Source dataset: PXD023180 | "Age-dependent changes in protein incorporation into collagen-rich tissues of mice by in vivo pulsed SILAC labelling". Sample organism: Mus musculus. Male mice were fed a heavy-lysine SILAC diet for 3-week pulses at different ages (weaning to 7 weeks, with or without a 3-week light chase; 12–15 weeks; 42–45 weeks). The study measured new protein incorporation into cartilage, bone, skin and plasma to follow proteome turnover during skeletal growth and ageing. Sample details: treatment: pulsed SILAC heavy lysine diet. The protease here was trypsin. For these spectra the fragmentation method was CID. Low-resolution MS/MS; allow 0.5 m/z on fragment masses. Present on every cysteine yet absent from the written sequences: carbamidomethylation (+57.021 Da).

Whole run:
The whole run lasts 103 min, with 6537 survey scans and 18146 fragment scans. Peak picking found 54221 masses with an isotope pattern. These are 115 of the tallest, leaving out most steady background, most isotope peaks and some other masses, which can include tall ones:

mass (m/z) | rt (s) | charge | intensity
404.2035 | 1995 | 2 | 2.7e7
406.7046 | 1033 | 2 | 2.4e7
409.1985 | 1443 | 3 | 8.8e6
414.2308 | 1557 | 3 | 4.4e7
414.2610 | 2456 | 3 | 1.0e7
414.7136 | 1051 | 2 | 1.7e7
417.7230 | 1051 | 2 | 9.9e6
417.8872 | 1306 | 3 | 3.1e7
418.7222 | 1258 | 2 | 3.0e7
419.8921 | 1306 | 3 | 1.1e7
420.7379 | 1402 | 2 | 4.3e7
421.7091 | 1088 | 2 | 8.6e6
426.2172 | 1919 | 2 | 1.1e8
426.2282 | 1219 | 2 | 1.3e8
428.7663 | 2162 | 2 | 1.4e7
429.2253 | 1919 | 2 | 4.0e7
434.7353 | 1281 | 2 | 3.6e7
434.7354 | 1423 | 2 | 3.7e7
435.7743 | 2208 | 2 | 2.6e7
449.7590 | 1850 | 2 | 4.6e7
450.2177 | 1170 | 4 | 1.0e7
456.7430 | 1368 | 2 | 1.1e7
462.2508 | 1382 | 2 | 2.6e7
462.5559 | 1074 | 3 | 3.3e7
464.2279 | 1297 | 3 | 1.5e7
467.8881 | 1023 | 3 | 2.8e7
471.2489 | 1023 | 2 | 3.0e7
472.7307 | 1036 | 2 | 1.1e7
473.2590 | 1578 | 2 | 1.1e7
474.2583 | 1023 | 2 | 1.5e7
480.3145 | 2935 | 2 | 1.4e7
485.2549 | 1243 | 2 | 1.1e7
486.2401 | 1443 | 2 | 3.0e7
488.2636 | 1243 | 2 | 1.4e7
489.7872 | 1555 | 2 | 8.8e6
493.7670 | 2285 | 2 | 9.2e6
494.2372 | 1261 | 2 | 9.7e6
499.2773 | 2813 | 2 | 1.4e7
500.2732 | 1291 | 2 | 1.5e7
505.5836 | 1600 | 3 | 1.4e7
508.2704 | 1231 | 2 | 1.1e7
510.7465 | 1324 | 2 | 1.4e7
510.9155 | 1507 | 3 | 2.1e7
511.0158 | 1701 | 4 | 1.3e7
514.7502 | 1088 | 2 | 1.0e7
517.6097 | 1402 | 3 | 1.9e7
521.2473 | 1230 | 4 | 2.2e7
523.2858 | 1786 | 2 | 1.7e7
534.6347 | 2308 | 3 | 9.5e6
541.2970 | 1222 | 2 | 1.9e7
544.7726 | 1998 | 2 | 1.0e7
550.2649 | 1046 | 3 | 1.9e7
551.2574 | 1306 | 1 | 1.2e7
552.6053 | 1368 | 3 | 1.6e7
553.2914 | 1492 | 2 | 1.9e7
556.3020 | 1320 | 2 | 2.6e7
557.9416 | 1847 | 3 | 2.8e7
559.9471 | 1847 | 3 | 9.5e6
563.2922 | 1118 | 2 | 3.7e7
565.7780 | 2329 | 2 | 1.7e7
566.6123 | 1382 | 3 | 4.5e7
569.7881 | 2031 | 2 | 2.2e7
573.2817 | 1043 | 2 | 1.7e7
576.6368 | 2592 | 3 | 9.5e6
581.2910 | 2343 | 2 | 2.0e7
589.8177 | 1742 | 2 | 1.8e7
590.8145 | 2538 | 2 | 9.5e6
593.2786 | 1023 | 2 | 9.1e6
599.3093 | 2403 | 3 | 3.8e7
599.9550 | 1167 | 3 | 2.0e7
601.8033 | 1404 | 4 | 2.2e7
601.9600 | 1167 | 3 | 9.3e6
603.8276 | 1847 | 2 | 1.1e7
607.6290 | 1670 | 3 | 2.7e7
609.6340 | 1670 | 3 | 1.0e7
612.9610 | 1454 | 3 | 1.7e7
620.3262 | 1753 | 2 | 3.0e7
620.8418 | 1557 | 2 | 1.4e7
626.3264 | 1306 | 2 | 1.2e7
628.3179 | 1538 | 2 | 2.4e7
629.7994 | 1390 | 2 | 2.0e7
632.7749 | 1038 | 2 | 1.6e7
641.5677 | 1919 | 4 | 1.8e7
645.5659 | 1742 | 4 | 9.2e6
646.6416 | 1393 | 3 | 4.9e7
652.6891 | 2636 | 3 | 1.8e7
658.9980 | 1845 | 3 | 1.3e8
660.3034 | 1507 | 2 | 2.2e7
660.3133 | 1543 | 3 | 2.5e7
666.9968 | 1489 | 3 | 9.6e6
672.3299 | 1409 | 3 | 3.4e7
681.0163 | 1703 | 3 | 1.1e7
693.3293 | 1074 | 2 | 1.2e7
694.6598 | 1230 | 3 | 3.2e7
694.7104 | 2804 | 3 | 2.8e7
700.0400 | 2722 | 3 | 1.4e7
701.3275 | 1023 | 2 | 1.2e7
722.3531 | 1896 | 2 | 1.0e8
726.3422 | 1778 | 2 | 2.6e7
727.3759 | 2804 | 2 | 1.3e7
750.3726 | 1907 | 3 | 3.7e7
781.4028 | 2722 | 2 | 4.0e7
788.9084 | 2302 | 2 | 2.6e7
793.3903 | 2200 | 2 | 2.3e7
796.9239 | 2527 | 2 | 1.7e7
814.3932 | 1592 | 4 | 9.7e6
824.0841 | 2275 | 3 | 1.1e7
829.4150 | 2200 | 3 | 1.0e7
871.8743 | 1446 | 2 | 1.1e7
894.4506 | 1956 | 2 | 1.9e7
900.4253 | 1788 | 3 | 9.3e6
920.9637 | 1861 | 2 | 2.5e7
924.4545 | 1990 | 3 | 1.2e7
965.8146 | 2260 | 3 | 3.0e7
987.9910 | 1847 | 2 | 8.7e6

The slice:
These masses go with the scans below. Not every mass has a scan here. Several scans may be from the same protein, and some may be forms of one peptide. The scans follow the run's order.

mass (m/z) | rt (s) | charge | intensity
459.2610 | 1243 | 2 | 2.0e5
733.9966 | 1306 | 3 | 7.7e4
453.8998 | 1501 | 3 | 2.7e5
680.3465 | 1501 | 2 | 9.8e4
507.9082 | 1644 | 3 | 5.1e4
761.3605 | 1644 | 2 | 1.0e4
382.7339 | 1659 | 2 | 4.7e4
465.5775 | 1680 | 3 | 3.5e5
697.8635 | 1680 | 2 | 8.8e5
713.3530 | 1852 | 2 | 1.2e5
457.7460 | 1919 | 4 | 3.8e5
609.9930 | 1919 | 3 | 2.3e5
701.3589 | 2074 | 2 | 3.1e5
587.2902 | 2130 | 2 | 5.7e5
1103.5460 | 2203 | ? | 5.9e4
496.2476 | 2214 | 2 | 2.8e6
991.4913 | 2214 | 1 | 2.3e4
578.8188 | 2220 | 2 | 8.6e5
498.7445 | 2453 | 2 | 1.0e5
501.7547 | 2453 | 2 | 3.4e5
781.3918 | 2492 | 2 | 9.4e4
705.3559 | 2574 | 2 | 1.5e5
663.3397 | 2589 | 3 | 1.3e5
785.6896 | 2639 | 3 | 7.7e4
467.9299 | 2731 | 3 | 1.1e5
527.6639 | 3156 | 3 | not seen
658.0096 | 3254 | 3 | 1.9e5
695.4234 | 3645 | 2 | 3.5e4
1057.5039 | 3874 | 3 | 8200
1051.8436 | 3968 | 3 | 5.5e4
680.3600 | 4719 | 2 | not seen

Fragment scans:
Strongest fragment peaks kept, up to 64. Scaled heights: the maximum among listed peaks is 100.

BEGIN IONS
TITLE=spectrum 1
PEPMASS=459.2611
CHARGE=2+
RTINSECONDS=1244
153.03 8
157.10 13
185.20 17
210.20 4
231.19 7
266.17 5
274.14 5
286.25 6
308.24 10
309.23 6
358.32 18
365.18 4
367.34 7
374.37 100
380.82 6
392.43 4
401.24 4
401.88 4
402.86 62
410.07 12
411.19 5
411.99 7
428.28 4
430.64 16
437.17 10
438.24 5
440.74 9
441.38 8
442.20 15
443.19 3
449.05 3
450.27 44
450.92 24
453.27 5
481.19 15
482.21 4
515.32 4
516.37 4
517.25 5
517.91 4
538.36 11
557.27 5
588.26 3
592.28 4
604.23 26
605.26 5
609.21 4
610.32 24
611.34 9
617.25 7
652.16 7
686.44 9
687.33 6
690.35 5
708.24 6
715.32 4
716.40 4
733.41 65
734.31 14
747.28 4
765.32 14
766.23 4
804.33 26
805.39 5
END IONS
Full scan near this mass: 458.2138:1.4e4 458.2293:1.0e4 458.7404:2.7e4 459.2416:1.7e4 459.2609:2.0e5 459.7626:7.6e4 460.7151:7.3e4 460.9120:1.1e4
What it could be:
1. LGHEATVGK[Label:13C(6)] - almost certain
Annotated peaks:
ion	m/z
b3+	308.24
y7++	374.37
y8++	402.86
y4+	410.07
b4+	437.17
prec-H2O++	450.27
y5+	481.19
y5+ isotope	482.21
y6-H2O+	592.28
b6+	609.21
y6+	610.32
y6+ isotope	611.34
b7-H2O+	690.35
b7+	708.24
b8+	765.32
b8+ isotope	766.23
y8+	804.33
y8+ isotope	805.39

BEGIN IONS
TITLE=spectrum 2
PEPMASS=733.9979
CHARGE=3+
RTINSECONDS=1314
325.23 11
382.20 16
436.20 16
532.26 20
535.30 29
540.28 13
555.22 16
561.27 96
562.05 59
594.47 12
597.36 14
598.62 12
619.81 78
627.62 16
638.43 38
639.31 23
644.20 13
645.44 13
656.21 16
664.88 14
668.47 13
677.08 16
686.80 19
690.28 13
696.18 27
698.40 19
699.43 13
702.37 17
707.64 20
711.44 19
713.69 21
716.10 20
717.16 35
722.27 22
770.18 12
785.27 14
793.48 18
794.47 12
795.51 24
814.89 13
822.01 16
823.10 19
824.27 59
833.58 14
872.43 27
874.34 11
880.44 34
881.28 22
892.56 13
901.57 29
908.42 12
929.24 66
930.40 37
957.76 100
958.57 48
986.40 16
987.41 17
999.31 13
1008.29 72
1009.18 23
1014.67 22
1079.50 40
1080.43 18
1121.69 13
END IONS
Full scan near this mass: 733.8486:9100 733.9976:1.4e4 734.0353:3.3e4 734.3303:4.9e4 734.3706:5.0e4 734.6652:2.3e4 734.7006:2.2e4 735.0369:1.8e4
What it could be:
1. GGGGGGGGTGSR[Methyl]GGGGGGGGSSYVSSSR - less likely
Annotated peaks:
ion	m/z
b7-H2O+	382.20
y4+	436.20
y5+	535.30
y16++ or b20++	664.88
y6+	698.40
b11+	702.37
y18++	793.48
y19++	822.01
b23++	833.58
y8+ or b12+	872.43
y23++	957.76

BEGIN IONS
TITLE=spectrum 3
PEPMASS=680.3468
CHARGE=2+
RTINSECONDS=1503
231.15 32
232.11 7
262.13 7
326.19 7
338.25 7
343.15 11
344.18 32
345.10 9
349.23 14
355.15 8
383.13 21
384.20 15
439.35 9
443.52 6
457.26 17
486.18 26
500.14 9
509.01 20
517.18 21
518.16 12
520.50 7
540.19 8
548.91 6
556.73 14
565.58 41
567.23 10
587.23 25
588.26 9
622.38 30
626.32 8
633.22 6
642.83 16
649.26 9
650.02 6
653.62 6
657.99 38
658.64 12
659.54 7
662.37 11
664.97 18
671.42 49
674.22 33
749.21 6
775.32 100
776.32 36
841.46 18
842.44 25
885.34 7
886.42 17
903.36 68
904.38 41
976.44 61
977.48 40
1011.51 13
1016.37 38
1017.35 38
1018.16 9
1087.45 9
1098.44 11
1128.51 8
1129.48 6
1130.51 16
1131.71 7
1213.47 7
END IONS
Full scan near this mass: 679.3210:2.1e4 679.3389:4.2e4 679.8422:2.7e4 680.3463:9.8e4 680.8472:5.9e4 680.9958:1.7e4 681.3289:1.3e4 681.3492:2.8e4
What it could be:
1. TQ[Deamidated]ILQTSTHSSR - almost certain
Annotated peaks:
ion	m/z
b2+	231.15
y2+	262.13
b3-H2O+	326.19
b3+	344.18
y3+	349.23
b4-H2O+	439.35
b4+	457.26
y4+	486.18
y9++	509.01
y10++	565.58
b5-H2O+	567.23
y5+	587.23
y5+ isotope	588.26
prec-H2O++	671.42
y6+	674.22
y7+	775.32
y7+ isotope	776.32
y8-H2O+	885.34
y8-NH3+	886.42
y8+	903.36
y8+ isotope	904.38
b9+	1011.51
y9+	1016.37
b10+	1098.44

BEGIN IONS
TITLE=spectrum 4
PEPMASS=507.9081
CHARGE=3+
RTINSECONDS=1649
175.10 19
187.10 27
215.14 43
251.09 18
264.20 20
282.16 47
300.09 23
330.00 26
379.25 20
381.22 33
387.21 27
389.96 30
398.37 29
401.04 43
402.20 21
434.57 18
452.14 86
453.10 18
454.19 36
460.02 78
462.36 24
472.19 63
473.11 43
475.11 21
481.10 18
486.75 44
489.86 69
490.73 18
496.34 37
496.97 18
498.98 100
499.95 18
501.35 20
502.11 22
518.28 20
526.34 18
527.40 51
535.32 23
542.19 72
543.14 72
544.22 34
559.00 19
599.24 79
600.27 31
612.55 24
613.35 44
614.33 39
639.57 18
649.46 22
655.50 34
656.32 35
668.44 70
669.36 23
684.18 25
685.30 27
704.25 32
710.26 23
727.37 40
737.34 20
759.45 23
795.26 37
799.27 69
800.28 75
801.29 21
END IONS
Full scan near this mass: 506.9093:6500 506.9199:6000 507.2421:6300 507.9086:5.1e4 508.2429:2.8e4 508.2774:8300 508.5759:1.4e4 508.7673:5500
What it could be:
1. WLHNEDQM[Oxidation]AVEK[Label:13C(6)] - almost certain
Annotated peaks:
ion	m/z
y2+	282.16
b2+	300.09
y3+	381.22
b6++	398.37
y4+	452.14
y4+ isotope	453.10
b7++	462.36
prec-H2O+++	502.11
y9++	543.14
y5+	599.24
y5+ isotope	600.27
y11++	668.44
b11++	685.30
y6-NH3+	710.26
y6+	727.37
b6+	795.26

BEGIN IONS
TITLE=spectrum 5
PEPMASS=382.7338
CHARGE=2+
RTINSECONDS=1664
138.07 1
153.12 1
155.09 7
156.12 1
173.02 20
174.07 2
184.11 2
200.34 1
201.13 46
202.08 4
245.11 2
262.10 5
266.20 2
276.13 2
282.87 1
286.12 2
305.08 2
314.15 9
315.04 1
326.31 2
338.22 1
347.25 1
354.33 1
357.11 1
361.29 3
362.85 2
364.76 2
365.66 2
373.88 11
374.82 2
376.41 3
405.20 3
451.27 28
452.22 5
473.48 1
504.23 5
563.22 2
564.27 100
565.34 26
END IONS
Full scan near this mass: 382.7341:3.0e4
What it could be:
1. AEIANIK[Label:13C(6)] - almost certain
Annotated peaks:
ion	m/z
a2+	173.02
b2+	201.13
y2+	266.20
b3+	314.15
prec-H2O++	373.88
y4+	451.27
y4+ isotope	452.22
y5+	564.27
y5+ isotope	565.34

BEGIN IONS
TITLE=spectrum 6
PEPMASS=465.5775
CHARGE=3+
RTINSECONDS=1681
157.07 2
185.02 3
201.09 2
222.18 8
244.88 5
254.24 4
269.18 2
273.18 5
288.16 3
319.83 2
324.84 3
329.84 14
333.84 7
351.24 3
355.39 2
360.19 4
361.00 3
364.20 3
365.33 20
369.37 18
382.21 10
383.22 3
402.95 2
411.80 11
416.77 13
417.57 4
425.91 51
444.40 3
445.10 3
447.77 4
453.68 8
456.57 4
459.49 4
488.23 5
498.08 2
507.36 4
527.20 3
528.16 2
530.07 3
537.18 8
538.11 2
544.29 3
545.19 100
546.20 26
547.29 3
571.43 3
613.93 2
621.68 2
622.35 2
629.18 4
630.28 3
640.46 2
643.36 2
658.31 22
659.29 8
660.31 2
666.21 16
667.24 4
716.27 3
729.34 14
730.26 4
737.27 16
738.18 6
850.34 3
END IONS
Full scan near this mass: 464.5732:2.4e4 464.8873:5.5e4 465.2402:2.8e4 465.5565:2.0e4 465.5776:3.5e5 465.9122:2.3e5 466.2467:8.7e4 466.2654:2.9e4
What it could be:
1. SK[Label:13C(6)]DEAEALYQTK[Label:13C(6)] - almost certain
Annotated peaks:
ion	m/z
b2+	222.18
y2+	254.24
y5++	329.84
y3-H2O+	364.20
y6++	365.33
b7++	369.37
y3+	382.21
y3+ isotope	383.22
b8-H2O++	416.77
b8++	425.91
y4-H2O+	527.20
b5+	537.18
b5+ isotope	538.11
y4+	545.19
y4+ isotope	546.20
b11++	621.68
y5+	658.31
y5+ isotope	659.29
b6+	666.21
b6+ isotope	667.24
y6+	729.34
y6+ isotope	730.26
b7+	737.27
b7+ isotope	738.18
b8+	850.34

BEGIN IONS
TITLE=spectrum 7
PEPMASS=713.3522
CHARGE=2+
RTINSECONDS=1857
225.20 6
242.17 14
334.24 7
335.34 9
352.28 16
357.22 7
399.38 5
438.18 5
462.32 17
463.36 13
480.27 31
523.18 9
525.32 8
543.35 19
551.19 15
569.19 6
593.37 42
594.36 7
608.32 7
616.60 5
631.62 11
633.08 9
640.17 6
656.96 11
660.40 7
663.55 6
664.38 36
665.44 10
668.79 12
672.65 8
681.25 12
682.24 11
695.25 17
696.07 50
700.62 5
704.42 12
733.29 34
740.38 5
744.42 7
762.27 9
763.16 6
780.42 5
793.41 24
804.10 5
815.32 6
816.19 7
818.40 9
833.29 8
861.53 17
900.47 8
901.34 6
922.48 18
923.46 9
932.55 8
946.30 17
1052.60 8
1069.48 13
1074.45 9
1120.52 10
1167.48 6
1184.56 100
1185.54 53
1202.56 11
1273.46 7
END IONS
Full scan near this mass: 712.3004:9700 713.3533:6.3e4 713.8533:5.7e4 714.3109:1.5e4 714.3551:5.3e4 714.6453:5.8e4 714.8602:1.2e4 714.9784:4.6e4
What it could be:
1. LQDM[Oxidation]EEALQQAK[Label:13C(6)] - almost certain
Annotated peaks:
ion	m/z
b2-NH3+	225.20
b2+	242.17
y3-H2O+	334.24
y3+	352.28
b3+	357.22
y4+	480.27
y5+	593.37
y5+ isotope	594.36
y11++	656.96
y6+	664.38
y6+ isotope	665.44
prec-H2O++	704.42
b6-H2O+	744.42
b6+	762.27
b6+ isotope	763.16
y7+	793.41
b7-H2O+	815.32
b7-NH3+	816.19
b7+	833.29
y8+	922.48
y8+ isotope	923.46
b8+	946.30
y9+	1069.48
b9+	1074.45
y10-NH3+	1167.48
y10+	1184.56
y10+ isotope	1185.54
b10+	1202.56
b11+	1273.46

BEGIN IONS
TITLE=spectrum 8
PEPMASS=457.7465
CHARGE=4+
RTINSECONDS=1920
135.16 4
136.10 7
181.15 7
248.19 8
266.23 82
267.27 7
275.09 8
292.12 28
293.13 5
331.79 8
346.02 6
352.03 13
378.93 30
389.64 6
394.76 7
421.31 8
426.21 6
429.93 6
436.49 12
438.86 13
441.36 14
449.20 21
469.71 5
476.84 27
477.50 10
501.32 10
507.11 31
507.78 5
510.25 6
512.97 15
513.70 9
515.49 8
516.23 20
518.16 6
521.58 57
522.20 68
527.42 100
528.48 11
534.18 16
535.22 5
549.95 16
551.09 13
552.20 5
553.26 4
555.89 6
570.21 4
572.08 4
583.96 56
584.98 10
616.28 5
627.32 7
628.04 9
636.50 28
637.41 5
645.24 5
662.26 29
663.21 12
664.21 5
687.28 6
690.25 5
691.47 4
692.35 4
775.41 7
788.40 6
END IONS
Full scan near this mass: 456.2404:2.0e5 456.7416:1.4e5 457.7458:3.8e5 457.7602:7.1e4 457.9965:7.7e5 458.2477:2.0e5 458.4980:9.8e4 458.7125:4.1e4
What it could be:
1. YQELQITAGK[Label:13C(6)]HGDDLK[Label:13C(6)] - almost certain
Annotated peaks:
ion	m/z
y2-H2O+	248.19
y2+	266.23
b2-NH3+	275.09
b2+	292.12
y10+++	352.03
b3+	421.31
y8++	441.36
y9++	476.84
b4-H2O+	516.23
b14+++	521.58
y10++	527.42
b4+	534.18
y11++	583.96
b5-NH3+	645.24
b5+	662.26
b5+ isotope	663.21
y6+	690.25
b6+	775.41

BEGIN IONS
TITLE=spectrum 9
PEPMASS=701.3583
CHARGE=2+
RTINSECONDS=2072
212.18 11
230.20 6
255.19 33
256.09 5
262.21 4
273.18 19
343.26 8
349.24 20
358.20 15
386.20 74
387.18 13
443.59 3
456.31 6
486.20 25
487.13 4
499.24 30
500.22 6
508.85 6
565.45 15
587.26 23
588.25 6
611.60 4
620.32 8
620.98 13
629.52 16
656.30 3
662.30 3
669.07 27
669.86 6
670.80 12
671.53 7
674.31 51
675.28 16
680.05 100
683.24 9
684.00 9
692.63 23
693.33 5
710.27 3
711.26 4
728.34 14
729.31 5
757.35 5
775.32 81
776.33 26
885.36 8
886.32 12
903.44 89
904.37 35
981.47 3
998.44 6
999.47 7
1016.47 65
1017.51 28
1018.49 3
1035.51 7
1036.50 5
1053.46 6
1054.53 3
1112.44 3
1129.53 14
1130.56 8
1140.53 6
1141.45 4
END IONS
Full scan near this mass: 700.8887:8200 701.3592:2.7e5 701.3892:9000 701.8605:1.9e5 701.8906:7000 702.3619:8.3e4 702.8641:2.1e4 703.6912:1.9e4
Relative to scan 3, the neutral mass is about 42.02 Da heavier. Recurring here: scan 3's y4+, y5+, y6+, y7+, y8+, y9+, y9++ and y10++. Moved by the same mass: that scan's b2+ to 273.18, b3+ to 386.20, b4+ to 499.24, b9+ to 1053.46, b10+ to 1140.53.
What it could be:
1. [Carbamyl]-TQILQTSTHSSR - highly likely
Annotated peaks:
ion	m/z
b2-H2O+	255.19
y2+	262.21
b2+	273.18
y3+	349.24
a3+	358.20
b3+	386.20
b3+ isotope	387.18
y4+	486.20
y4+ isotope	487.13
b4+	499.24
b4+ isotope	500.22
y9++	508.85
y10++	565.45
y5+	587.26
y5+ isotope	588.25
y11-H2O++	620.32
y11++	629.52
y6-H2O+	656.30
y6+	674.31
y6+ isotope	675.28
prec-H2O++	692.63
b6-H2O+	710.27
b6-NH3+	711.26
b6+	728.34
b6+ isotope	729.31
y7-H2O+	757.35
y7+	775.32
y7+ isotope	776.33
y8-H2O+	885.36
y8-NH3+	886.32
y8+	903.44
y8+ isotope	904.37
y9-H2O+	998.44
y9-NH3+	999.47
y9+	1016.47
y9+ isotope	1017.51
b9-H2O+	1035.51
b9+	1053.46
b9+ isotope	1054.53
y10+	1129.53
y10+ isotope	1130.56
b10+	1140.53
b10+ isotope	1141.45

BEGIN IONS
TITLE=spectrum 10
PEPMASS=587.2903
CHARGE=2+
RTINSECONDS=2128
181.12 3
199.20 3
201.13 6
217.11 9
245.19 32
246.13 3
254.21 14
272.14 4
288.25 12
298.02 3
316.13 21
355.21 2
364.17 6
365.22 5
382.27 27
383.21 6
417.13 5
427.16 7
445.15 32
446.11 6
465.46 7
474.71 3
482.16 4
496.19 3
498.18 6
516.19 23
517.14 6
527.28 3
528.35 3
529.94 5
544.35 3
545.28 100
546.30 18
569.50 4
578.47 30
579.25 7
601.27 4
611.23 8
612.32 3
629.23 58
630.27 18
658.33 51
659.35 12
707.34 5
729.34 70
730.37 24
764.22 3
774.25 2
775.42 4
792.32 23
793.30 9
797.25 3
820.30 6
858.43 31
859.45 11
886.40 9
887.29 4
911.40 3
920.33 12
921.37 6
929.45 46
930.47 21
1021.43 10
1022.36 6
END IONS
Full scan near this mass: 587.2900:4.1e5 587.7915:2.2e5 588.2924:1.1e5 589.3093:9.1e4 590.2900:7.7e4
Compared with scan 6, the neutral mass is about 221.14 Da lighter. The peaks in common include that scan's y2+, y3+, y4+, y5+ and y6+. Moved by the same mass: scan 6's b5+ to 316.13 (b3+ here), b6+ to 445.15 (b4+ here), b7+ to 516.19 (b5+ here), b8+ to 629.23 (b6+ here).
What it could be:
1. DEAEALYQTK[Label:13C(6)] - almost certain
Annotated peaks:
ion	m/z
a2+	217.11
b2+	245.19
y2+	254.21
b3-H2O+	298.02
b3+	316.13
y3-H2O+	364.17
y3+	382.27
y3+ isotope	383.21
a4+	417.13
b4-H2O+	427.16
b4+	445.15
b4+ isotope	446.11
b5-H2O+	498.18
b5+	516.19
b5+ isotope	517.14
y4-H2O+	527.28
y4-NH3+	528.35
y9++	529.94
y4+	545.28
y4+ isotope	546.30
prec-H2O++	578.47
a6+	601.27
b6-H2O+	611.23
b6-H2O+ isotope	612.32
b6+	629.23
b6+ isotope	630.27
y5+	658.33
y5+ isotope	659.35
y6+	729.34
y6+ isotope	730.37
b7-H2O+	774.25
b7+	792.32
b7+ isotope	793.30
y7+	858.43
y7+ isotope	859.45
y8-H2O+	911.40
b8+	920.33
b8+ isotope	921.37
y8+	929.45
y8+ isotope	930.47
b9+	1021.43
b9+ isotope	1022.36

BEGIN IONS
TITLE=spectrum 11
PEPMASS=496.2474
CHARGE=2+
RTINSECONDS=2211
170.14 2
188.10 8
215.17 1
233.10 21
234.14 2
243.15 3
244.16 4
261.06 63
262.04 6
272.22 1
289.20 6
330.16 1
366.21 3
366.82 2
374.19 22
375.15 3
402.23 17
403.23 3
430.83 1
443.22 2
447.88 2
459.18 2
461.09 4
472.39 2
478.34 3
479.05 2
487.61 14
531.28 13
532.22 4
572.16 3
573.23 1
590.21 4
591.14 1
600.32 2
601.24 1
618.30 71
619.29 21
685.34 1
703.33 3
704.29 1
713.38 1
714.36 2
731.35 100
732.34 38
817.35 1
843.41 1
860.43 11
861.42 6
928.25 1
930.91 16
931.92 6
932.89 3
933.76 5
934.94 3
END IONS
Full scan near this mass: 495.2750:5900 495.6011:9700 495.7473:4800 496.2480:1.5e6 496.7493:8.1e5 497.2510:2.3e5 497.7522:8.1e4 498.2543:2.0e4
What it could be:
1. MEISELNR - almost certain
Annotated peaks:
ion	m/z
a2+	233.10
b2-H2O+	243.15
b2+	261.06
y2+	289.20
y6++	366.21
b3+	374.19
b3+ isotope	375.15
y3+	402.23
y3+ isotope	403.23
b4-H2O+	443.22
b4+	461.09
y4+	531.28
y4+ isotope	532.22
b5-H2O+	572.16
b5-H2O+ isotope	573.23
b5+	590.21
b5+ isotope	591.14
y5+	618.30
y5+ isotope	619.29
b6+	703.33
b6+ isotope	704.29
y6+	731.35
y6+ isotope	732.34
b7+	817.35
y7+	860.43
y7+ isotope	861.42

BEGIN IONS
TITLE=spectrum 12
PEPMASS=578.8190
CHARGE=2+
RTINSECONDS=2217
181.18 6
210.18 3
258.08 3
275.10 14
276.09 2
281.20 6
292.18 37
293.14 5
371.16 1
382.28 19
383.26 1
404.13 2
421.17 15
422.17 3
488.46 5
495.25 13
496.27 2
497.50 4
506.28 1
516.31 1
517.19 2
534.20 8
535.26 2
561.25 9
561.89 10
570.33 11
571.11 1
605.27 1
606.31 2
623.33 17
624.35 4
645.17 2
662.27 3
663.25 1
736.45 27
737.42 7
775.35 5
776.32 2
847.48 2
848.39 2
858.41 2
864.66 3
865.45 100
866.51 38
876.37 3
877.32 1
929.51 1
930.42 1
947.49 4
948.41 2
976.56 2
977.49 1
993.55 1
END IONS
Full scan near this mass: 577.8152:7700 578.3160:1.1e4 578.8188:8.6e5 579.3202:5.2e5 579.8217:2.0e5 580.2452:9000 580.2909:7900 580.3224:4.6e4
Against scan 8, this peptide measures about 671.33 Da lighter. Shared peaks include scan 8's b2+, b3+, b4+, b5+ and b6+.
What it could be:
1. YQELQITAGK[Label:13C(6)] - almost certain
Annotated peaks:
ion	m/z
y2+	210.18
b2-NH3+	275.10
y3+	281.20
b2+	292.18
y4+	382.28
y4+ isotope	383.26
b3-NH3+	404.13
b3+	421.17
b3+ isotope	422.17
y9-H2O++	488.46
y5+	495.25
y5+ isotope	496.27
y9++	497.50
b4+	534.20
b4+ isotope	535.26
y6-NH3+	606.31
y6+	623.33
y6+ isotope	624.35
b5+	662.27
b5+ isotope	663.25
y7+	736.45
y7+ isotope	737.42
b6+	775.35
b6+ isotope	776.32
y8+	865.45
y8+ isotope	866.51
b7+	876.37
b7+ isotope	877.32
b8+	947.49
b8+ isotope	948.41

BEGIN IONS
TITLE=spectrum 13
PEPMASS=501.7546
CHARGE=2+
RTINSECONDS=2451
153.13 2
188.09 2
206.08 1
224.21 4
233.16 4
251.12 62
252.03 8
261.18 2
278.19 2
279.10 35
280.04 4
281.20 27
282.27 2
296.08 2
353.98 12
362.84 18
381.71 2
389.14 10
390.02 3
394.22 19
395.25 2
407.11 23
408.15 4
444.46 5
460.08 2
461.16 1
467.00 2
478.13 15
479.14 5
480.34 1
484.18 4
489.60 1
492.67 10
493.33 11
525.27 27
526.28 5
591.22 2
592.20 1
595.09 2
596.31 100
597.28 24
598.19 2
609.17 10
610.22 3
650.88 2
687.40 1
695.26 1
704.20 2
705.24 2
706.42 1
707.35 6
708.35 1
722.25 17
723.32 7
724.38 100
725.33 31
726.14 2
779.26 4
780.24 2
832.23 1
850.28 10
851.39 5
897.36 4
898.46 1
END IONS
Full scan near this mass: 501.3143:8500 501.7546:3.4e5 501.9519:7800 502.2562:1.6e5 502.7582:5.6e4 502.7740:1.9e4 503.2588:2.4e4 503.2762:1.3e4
What it could be:
1. DYQAMLGAK[Label:13C(6)] - almost certain
Annotated peaks:
ion	m/z
y1+	153.13
y2+	224.21
a2+	251.12
b2+	279.10
y3+	281.20
y7++	362.84
b3-H2O+	389.14
y4+	394.22
y4+ isotope	395.25
b3+	407.11
b3+ isotope	408.15
b4-H2O+	460.08
b4+	478.13
b4+ isotope	479.14
prec-H2O++	492.67
y5+	525.27
y5+ isotope	526.28
y6+	596.31
y6+ isotope	597.28
b5+	609.17
b5+ isotope	610.22
b6-H2O+	704.20
y7-NH3+	707.35
y7-NH3+ isotope	708.35
b6+	722.25
b6+ isotope	723.32
y7+	724.38
y7+ isotope	725.33
b7+	779.26
b7+ isotope	780.24
b8+	850.28
b8+ isotope	851.39

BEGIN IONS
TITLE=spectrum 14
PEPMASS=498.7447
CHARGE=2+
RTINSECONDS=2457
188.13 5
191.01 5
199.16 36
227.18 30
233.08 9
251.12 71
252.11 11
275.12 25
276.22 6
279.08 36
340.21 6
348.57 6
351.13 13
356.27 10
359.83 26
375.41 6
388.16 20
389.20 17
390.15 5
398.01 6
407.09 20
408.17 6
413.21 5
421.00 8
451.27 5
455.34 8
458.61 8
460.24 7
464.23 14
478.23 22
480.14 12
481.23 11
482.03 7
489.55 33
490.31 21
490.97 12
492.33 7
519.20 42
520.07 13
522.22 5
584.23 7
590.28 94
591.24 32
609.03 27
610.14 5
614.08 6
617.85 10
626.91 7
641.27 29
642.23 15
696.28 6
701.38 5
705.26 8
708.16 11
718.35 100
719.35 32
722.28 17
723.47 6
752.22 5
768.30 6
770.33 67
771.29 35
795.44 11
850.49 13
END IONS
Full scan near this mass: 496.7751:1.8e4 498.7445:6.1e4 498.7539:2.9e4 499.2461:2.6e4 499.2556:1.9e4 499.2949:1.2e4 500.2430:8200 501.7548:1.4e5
Relative to scan 13, the neutral mass is about 6.02 Da lighter. The peaks in common include that scan's b2+, b3+, b4+ and b6+. Shifted by that mass: scan 13's y3+ to 275.12, y4+ to 388.16, y5+ to 519.20, y6+ to 590.28, y7+ to 718.35.
What it could be:
1. DYQAMLGAK - almost certain
Annotated peaks:
ion	m/z
a2+	251.12
y3+	275.12
b2+	279.08
y7++	359.83
y4+	388.16
b3+	407.09
b3+ isotope	408.17
b4-H2O+	460.24
b4+	478.23
prec-H2O++	489.55
y5+	519.20
y5+ isotope	520.07
y6+	590.28
y6+ isotope	591.24
y7-NH3+	701.38
b6-NH3+	705.26
y7+	718.35
y7+ isotope	719.35
b6+	722.28
b6+ isotope	723.47

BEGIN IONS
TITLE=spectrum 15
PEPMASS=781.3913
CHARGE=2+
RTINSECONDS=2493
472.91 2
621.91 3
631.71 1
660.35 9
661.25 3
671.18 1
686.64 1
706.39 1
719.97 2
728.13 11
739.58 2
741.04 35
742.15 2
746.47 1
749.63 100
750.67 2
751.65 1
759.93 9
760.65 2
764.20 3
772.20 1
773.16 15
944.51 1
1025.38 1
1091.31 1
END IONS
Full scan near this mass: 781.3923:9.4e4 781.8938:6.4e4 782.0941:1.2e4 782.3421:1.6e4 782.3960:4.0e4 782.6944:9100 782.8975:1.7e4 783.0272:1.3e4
What it could be:
1. [Carbamyl]-M[Oxidation]EISELNRNIQR - about even
Annotated peaks:
ion	m/z
y10++	621.91

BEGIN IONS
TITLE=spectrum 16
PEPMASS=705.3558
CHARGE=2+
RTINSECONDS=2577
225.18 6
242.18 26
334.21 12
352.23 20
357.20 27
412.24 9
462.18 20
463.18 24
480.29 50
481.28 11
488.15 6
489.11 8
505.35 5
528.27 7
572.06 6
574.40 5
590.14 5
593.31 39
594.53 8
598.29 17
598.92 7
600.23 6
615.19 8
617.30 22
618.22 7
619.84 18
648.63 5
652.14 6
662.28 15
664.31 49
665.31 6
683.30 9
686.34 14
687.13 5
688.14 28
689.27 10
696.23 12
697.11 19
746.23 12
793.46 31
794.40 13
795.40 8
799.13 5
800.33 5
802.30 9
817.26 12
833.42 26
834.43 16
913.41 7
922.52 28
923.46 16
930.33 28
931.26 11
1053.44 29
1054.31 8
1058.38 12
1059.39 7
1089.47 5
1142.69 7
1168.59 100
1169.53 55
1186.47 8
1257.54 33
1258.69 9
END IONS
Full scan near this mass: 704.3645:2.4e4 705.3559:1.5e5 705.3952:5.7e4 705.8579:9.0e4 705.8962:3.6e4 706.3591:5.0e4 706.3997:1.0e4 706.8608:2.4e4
Compared with scan 7, this peptide measures about 15.99 Da lighter. Shared peaks include that scan's b2+, b3+, y3+, y4+, y5+, y6+, y7+ and y8+. Moved by the same mass: scan 7's b6+ to 746.23, b7+ to 817.26, b8+ to 930.33, b9+ to 1058.38, b10+ to 1186.47.
What it could be:
1. LQDMEEALQQAK[Label:13C(6)] - almost certain
Annotated peaks:
ion	m/z
b2-NH3+	225.18
b2+	242.18
y3-H2O+	334.21
y3+	352.23
b3+	357.20
y4-H2O+ or y8++	462.18
y4-NH3+	463.18
y4+	480.29
y4+ isotope	481.28
b4+	488.15
y5+	593.31
b5-NH3+	600.23
b5+	617.30
b5+ isotope	618.22
y6+	664.31
y6+ isotope	665.31
prec-H2O++	696.23
b6+	746.23
y7+	793.46
y7+ isotope	794.40
b7-NH3+	800.33
b7+	817.26
b8-NH3+	913.41
y8+	922.52
y8+ isotope	923.46
b8+	930.33
b8+ isotope	931.26
y9+	1053.44
y9+ isotope	1054.31
b9+	1058.38
b9+ isotope	1059.39
y10+	1168.59
y10+ isotope	1169.53
b10+	1186.47
b11+	1257.54
b11+ isotope	1258.69

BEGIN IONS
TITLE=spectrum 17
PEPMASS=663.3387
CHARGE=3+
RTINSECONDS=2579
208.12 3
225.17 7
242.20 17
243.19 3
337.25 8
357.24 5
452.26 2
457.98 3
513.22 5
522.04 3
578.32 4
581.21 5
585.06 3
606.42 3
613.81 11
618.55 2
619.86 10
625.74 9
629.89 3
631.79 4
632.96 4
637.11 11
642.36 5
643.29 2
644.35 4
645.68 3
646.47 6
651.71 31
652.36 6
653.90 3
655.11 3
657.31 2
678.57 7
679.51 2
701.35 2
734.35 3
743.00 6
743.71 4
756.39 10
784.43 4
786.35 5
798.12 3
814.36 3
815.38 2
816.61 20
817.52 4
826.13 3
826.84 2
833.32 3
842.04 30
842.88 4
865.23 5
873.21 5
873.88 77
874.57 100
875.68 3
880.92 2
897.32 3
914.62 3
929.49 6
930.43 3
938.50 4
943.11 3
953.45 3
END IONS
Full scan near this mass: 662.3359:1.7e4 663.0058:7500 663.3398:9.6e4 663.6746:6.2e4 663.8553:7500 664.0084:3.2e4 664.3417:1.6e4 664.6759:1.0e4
Relative to scan 7, this peptide measures about 562.30 Da heavier. Recurring here: that scan's b2+, b3+ and b7+. Shifted by that mass: that scan's y3+ to 914.62 (y8+ here).
What it could be:
1. LQDM[Oxidation]EEALQQAK[Label:13C(6)]EDLAK[Label:13C(6)] - almost certain
Annotated peaks:
ion	m/z
b2+	242.20
y3+	337.25
b3+	357.24
y4+	452.26
y5+	581.21
y11++	613.81
y16-H2O+++	619.86
y16+++	625.74
b11++	637.11
y12++	678.57
y13++	743.00
y7+	786.35
y14++	816.61
b7+	833.32
y15++	873.88
y8+	914.62

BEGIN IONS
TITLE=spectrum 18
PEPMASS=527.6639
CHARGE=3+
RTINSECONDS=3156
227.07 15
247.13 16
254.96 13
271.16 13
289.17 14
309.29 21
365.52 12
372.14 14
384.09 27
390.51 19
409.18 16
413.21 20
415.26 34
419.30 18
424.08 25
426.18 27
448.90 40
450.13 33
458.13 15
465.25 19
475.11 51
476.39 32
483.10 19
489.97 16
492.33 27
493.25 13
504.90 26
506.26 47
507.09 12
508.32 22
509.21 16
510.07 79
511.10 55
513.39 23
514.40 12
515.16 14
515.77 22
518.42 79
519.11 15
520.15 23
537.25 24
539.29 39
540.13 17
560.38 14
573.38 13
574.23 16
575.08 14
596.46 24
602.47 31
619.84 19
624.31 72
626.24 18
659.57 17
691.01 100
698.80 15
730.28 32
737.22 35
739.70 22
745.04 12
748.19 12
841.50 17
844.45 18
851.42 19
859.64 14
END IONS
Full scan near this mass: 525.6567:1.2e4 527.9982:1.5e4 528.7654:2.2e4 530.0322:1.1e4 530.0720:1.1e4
What it could be:
1. GK[Label:13C(6)]LGLVGVNLSLDGVK[Label:13C(6)] - almost certain
Annotated peaks:
ion	m/z
b8++	365.52
y4+	424.08
y8++	426.18
b5-NH3+	458.13
b5+	475.11
y5-H2O+	519.11
y5-NH3+	520.15
y5+	537.25
b6+	574.23
y6+	624.31
b8+	730.28
y7+	737.22
b9+	844.45
y8+	851.42

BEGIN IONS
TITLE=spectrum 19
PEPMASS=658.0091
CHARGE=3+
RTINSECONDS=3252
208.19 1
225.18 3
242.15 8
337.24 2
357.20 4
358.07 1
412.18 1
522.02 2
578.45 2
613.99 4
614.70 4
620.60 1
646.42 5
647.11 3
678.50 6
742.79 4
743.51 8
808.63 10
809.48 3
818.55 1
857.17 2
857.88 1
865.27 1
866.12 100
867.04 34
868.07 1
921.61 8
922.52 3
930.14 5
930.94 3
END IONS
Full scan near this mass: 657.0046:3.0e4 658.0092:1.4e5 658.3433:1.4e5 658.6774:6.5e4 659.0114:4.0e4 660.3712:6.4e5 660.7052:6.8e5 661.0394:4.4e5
Compared with scan 17, the neutral mass is about 15.99 Da lighter. Shared peaks include that scan's b2+, b3+, y11++, y12++ and y13++. Moved by the same mass, divided by the ion's charge: that scan's y14++ to 808.63, y15++ to 866.12.
What it could be:
1. LQDMEEALQQAK[Label:13C(6)]EDLAK[Label:13C(6)] - almost certain
Annotated peaks:
ion	m/z
b2-NH3+	225.18
b2+	242.15
b3+	357.20
b3+ isotope	358.07
y10++	578.45
y11++	613.99
y12++	678.50
y13++	742.79
y14++	808.63
y15++	866.12
y16++	930.14

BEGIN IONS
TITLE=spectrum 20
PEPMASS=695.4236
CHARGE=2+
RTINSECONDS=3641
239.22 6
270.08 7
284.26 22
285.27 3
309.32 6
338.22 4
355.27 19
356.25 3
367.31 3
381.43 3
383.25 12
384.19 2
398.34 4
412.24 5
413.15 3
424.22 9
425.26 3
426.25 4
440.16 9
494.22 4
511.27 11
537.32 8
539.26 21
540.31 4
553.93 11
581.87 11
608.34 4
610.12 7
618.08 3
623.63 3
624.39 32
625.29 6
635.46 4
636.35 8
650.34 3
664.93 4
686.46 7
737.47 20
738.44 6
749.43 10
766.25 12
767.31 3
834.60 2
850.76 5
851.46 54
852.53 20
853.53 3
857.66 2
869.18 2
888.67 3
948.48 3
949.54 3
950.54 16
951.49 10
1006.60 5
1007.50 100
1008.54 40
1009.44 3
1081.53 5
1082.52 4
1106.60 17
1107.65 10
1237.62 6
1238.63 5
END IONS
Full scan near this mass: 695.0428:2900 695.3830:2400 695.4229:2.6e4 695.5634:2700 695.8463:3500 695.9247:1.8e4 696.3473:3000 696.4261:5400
Compared with scan 18, this peptide measures about 191.14 Da lighter. Recurring here: scan 18's y4+, y5+, y6+, y7+, y8+ and y8++. Shifted by that mass: that scan's b5+ to 284.26 (b3+ here), b6+ to 383.25 (b4+ here), b8+ to 539.26 (b6+ here).
What it could be:
1. LGLVGVNLSLDGVK[Label:13C(6)] - almost certain
Annotated peaks:
ion	m/z
b3+	284.26
y3+	309.32
a4+	355.27
b4+	383.25
b4+ isotope	384.19
a5+	412.24
y4+	424.22
y4+ isotope	425.26
y8++	426.25
b5+	440.16
a6+	511.27
y5+	537.32
b6+	539.26
b6+ isotope	540.31
y11++	553.93
y6+	624.39
y6+ isotope	625.29
b7-H2O+	635.46
b7-NH3+	636.35
prec-H2O++	686.46
y7+	737.47
b8-NH3+	749.43
y8+	851.46
y8+ isotope	852.53
b9+	853.53
b10-H2O+	948.48
b10-NH3+	949.54
y9+	950.54
y9+ isotope	951.49
y10+	1007.50
y10+ isotope	1008.54
b11+	1081.53
b11+ isotope	1082.52
y11+	1106.60
y11+ isotope	1107.65
b13+	1237.62
b13+ isotope	1238.63

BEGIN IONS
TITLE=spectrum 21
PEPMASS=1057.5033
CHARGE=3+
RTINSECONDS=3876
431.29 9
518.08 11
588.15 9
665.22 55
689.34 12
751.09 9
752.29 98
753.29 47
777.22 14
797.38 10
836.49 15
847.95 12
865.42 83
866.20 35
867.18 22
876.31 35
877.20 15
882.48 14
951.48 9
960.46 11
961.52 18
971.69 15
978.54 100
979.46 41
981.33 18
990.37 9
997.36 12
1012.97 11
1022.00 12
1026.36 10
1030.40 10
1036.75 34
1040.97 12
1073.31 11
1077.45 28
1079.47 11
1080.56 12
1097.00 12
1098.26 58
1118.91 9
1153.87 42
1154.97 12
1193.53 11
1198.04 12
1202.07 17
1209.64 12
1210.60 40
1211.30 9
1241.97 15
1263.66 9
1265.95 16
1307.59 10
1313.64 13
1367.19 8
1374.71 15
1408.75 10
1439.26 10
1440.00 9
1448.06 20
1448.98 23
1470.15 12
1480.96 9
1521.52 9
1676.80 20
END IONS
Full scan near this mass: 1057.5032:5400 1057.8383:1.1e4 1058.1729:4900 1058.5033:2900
What it could be:
1. YLFDTELSQIQ[Deamidated]THVSDTNVILSM[Oxidation]DNNR - about even
2. YLFDTELSQ[Deamidated]IQTHVSDTNVILSM[Oxidation]DNNR - less likely
3. YLFDTELSQIQTHVSDTN[Deamidated]VILSM[Oxidation]DNNR - less likely
The peaks do not settle the modification site.
Annotated peaks (first sequence):
ion	m/z
y4+	518.08
y5+	665.22
y6+	752.29
y6+ isotope	753.29
y14++	797.38
y7+	865.42
b7+ or b15++	882.48
b8-H2O+	951.48
y8-H2O+	960.46
y8+	978.54
y8+ isotope	979.46
b17++	990.37
y9+	1077.45
b9-H2O+	1079.47
b9-NH3+	1080.56
b19++	1097.00
b20++	1153.87
b10-NH3+	1193.53
b10+	1210.60
y22++	1265.95
y23-H2O++	1307.59
y25++	1448.06
b14+	1676.80

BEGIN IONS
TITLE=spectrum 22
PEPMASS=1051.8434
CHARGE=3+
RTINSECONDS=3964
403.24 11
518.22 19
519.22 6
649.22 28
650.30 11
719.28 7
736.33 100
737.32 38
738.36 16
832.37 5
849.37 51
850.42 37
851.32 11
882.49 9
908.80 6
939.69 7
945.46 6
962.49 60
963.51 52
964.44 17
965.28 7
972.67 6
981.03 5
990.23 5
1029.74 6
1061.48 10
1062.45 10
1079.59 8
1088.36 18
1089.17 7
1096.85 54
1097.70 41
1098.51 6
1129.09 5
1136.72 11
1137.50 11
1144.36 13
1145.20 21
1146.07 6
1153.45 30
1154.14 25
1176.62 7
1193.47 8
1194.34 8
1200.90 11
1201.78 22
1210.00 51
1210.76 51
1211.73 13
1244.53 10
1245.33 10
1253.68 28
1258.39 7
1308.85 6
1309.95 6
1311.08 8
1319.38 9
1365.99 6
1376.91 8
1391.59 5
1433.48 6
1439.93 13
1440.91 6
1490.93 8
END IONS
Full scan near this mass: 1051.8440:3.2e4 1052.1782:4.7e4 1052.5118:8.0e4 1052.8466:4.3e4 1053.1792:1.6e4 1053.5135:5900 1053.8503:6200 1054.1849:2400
What it could be:
1. YLFDTELSQIQTHVSDTNVILSMDNNR - almost certain
Annotated peaks:
ion	m/z
y3+	403.24
y4+	518.22
y4+ isotope	519.22
y5+	649.22
y5+ isotope	650.30
y6-NH3+	719.28
y6+	736.33
y6+ isotope	737.32
y7-NH3+	832.37
y7+	849.37
b7+	882.49
y16++	908.80
b16++	939.69
y8-NH3+	945.46
y8+	962.49
y17++	972.67
b17-H2O++	981.03
b17++	990.23
y9+	1061.48
b9-H2O+	1079.59
b19++	1096.85
y20++	1136.72
b20-H2O++	1144.36
b20++	1153.45
b21-H2O++	1200.90
b21++	1210.00
b10+	1210.76
b10+ isotope	1211.73
b22-H2O++ or b22-NH3++	1244.53
y24++	1365.99
y12+	1391.59
b25++	1433.48

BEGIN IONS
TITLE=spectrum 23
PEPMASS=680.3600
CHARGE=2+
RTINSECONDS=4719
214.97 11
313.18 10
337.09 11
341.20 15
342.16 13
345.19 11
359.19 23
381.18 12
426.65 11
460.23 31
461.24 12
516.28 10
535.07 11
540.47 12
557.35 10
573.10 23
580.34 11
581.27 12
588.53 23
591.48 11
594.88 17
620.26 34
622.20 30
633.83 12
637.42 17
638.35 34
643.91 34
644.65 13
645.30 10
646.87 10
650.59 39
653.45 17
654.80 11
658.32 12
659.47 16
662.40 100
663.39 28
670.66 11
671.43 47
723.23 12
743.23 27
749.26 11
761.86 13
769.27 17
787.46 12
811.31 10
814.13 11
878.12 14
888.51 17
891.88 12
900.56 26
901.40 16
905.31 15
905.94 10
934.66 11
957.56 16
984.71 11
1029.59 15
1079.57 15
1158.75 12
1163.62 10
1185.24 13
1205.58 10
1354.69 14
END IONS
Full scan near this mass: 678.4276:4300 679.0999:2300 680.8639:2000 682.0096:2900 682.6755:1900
What it could be:
1. [Carbamyl]-SLDLDSIIDAVR - more likely than not
Annotated peaks:
ion	m/z
b3-H2O+	341.20
y3+	345.19
b3+	359.19
y4+	460.23
y4+ isotope	461.24
prec-H2O++	671.43
b7-H2O+	769.27
b7+	787.46
y8+	888.51
b8+	900.56
b8+ isotope	901.40

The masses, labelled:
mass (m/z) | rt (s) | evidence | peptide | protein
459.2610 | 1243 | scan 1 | LGHEATVGK[Label:13C(6)] | Acly
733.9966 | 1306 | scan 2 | GGGGGGGGTGSR[Methyl]GGGGGGGGSSYVSSSR (only a guess) | Krt77 (or a close relative), if the peptide is right
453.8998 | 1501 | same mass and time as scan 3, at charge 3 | TQ[Deamidated]ILQTSTHSSR | Krt77 (or a close relative)
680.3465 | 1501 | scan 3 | TQ[Deamidated]ILQTSTHSSR | Krt77 (or a close relative)
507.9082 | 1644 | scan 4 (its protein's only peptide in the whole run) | WLHNEDQM[Oxidation]AVEK[Label:13C(6)] | Taldo1 (rests on one peptide)
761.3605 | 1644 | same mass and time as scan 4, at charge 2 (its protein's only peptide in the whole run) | WLHNEDQM[Oxidation]AVEK[Label:13C(6)] | Taldo1 (rests on one peptide)
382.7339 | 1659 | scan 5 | AEIANIK[Label:13C(6)] | Krt77 (or a close relative)
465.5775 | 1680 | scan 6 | SK[Label:13C(6)]DEAEALYQTK[Label:13C(6)] | Krt77 (or a close relative)
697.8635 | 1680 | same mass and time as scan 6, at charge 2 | SK[Label:13C(6)]DEAEALYQTK[Label:13C(6)] | Krt77 (or a close relative)
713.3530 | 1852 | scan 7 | LQDM[Oxidation]EEALQQAK[Label:13C(6)] | Krt77 (or a close relative)
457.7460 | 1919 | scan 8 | YQELQITAGK[Label:13C(6)]HGDDLK[Label:13C(6)] | Krt77 (or a close relative)
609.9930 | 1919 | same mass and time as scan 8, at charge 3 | YQELQITAGK[Label:13C(6)]HGDDLK[Label:13C(6)] | Krt77 (or a close relative)
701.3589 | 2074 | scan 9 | [Carbamyl]-TQILQTSTHSSR | Krt77 (or a close relative)
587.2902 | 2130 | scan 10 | DEAEALYQTK[Label:13C(6)] | Krt77 (or a close relative)
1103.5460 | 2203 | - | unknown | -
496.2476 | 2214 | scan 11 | MEISELNR | Krt77 (or a close relative)
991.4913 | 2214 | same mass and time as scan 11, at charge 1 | MEISELNR | Krt77 (or a close relative)
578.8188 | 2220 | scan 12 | YQELQITAGK[Label:13C(6)] | Krt77 (or a close relative)
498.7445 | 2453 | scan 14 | DYQAMLGAK | Krt77 (or a close relative)
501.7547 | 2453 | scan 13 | DYQAMLGAK[Label:13C(6)] | Krt77 (or a close relative)
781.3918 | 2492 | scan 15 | [Carbamyl]-M[Oxidation]EISELNRNIQR (only a guess) | Krt77 (or a close relative), if the peptide is right
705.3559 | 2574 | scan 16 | LQDMEEALQQAK[Label:13C(6)] | Krt77 (or a close relative)
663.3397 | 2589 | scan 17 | LQDM[Oxidation]EEALQQAK[Label:13C(6)]EDLAK[Label:13C(6)] | Krt77 (or a close relative)
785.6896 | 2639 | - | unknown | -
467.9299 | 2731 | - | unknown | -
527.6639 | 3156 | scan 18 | GK[Label:13C(6)]LGLVGVNLSLDGVK[Label:13C(6)] | Acly
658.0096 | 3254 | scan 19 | LQDMEEALQQAK[Label:13C(6)]EDLAK[Label:13C(6)] | Krt77 (or a close relative)
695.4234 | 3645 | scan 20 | LGLVGVNLSLDGVK[Label:13C(6)] | Acly
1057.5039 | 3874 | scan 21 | YLFDTELSQIQ[Deamidated]THVSDTNVILSM[Oxidation]DNNR (site uncertain) | Krt77 (or a close relative)
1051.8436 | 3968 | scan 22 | YLFDTELSQIQTHVSDTNVILSMDNNR | Krt77 (or a close relative)
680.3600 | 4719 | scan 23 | [Carbamyl]-SLDLDSIIDAVR (uncertain) | Krt77 (or a close relative), if the peptide is right

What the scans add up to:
- Scans 1, 18 and 20: 3 peptides of ATP-citrate synthase (Acly, Q91V92). These scans cover residues 67-82 and 89-97 of its 1091 residues.
- Scans 3, 5, 6, 7, 8, 9, 10, 11, 12, 13, 14, 16, 17, 19, 21 and 22: 11 peptides of Keratin, type II cytoskeletal 1b (Krt77, Q6IFZ6). These scans cover residues 304-330, 352-379, 383-390, 397-403, 431-447, 451-459 and 556-567 of its 572 residues. 1 of the peptides could also come from a close relative. Scans 2, 15 and 23 may belong here too.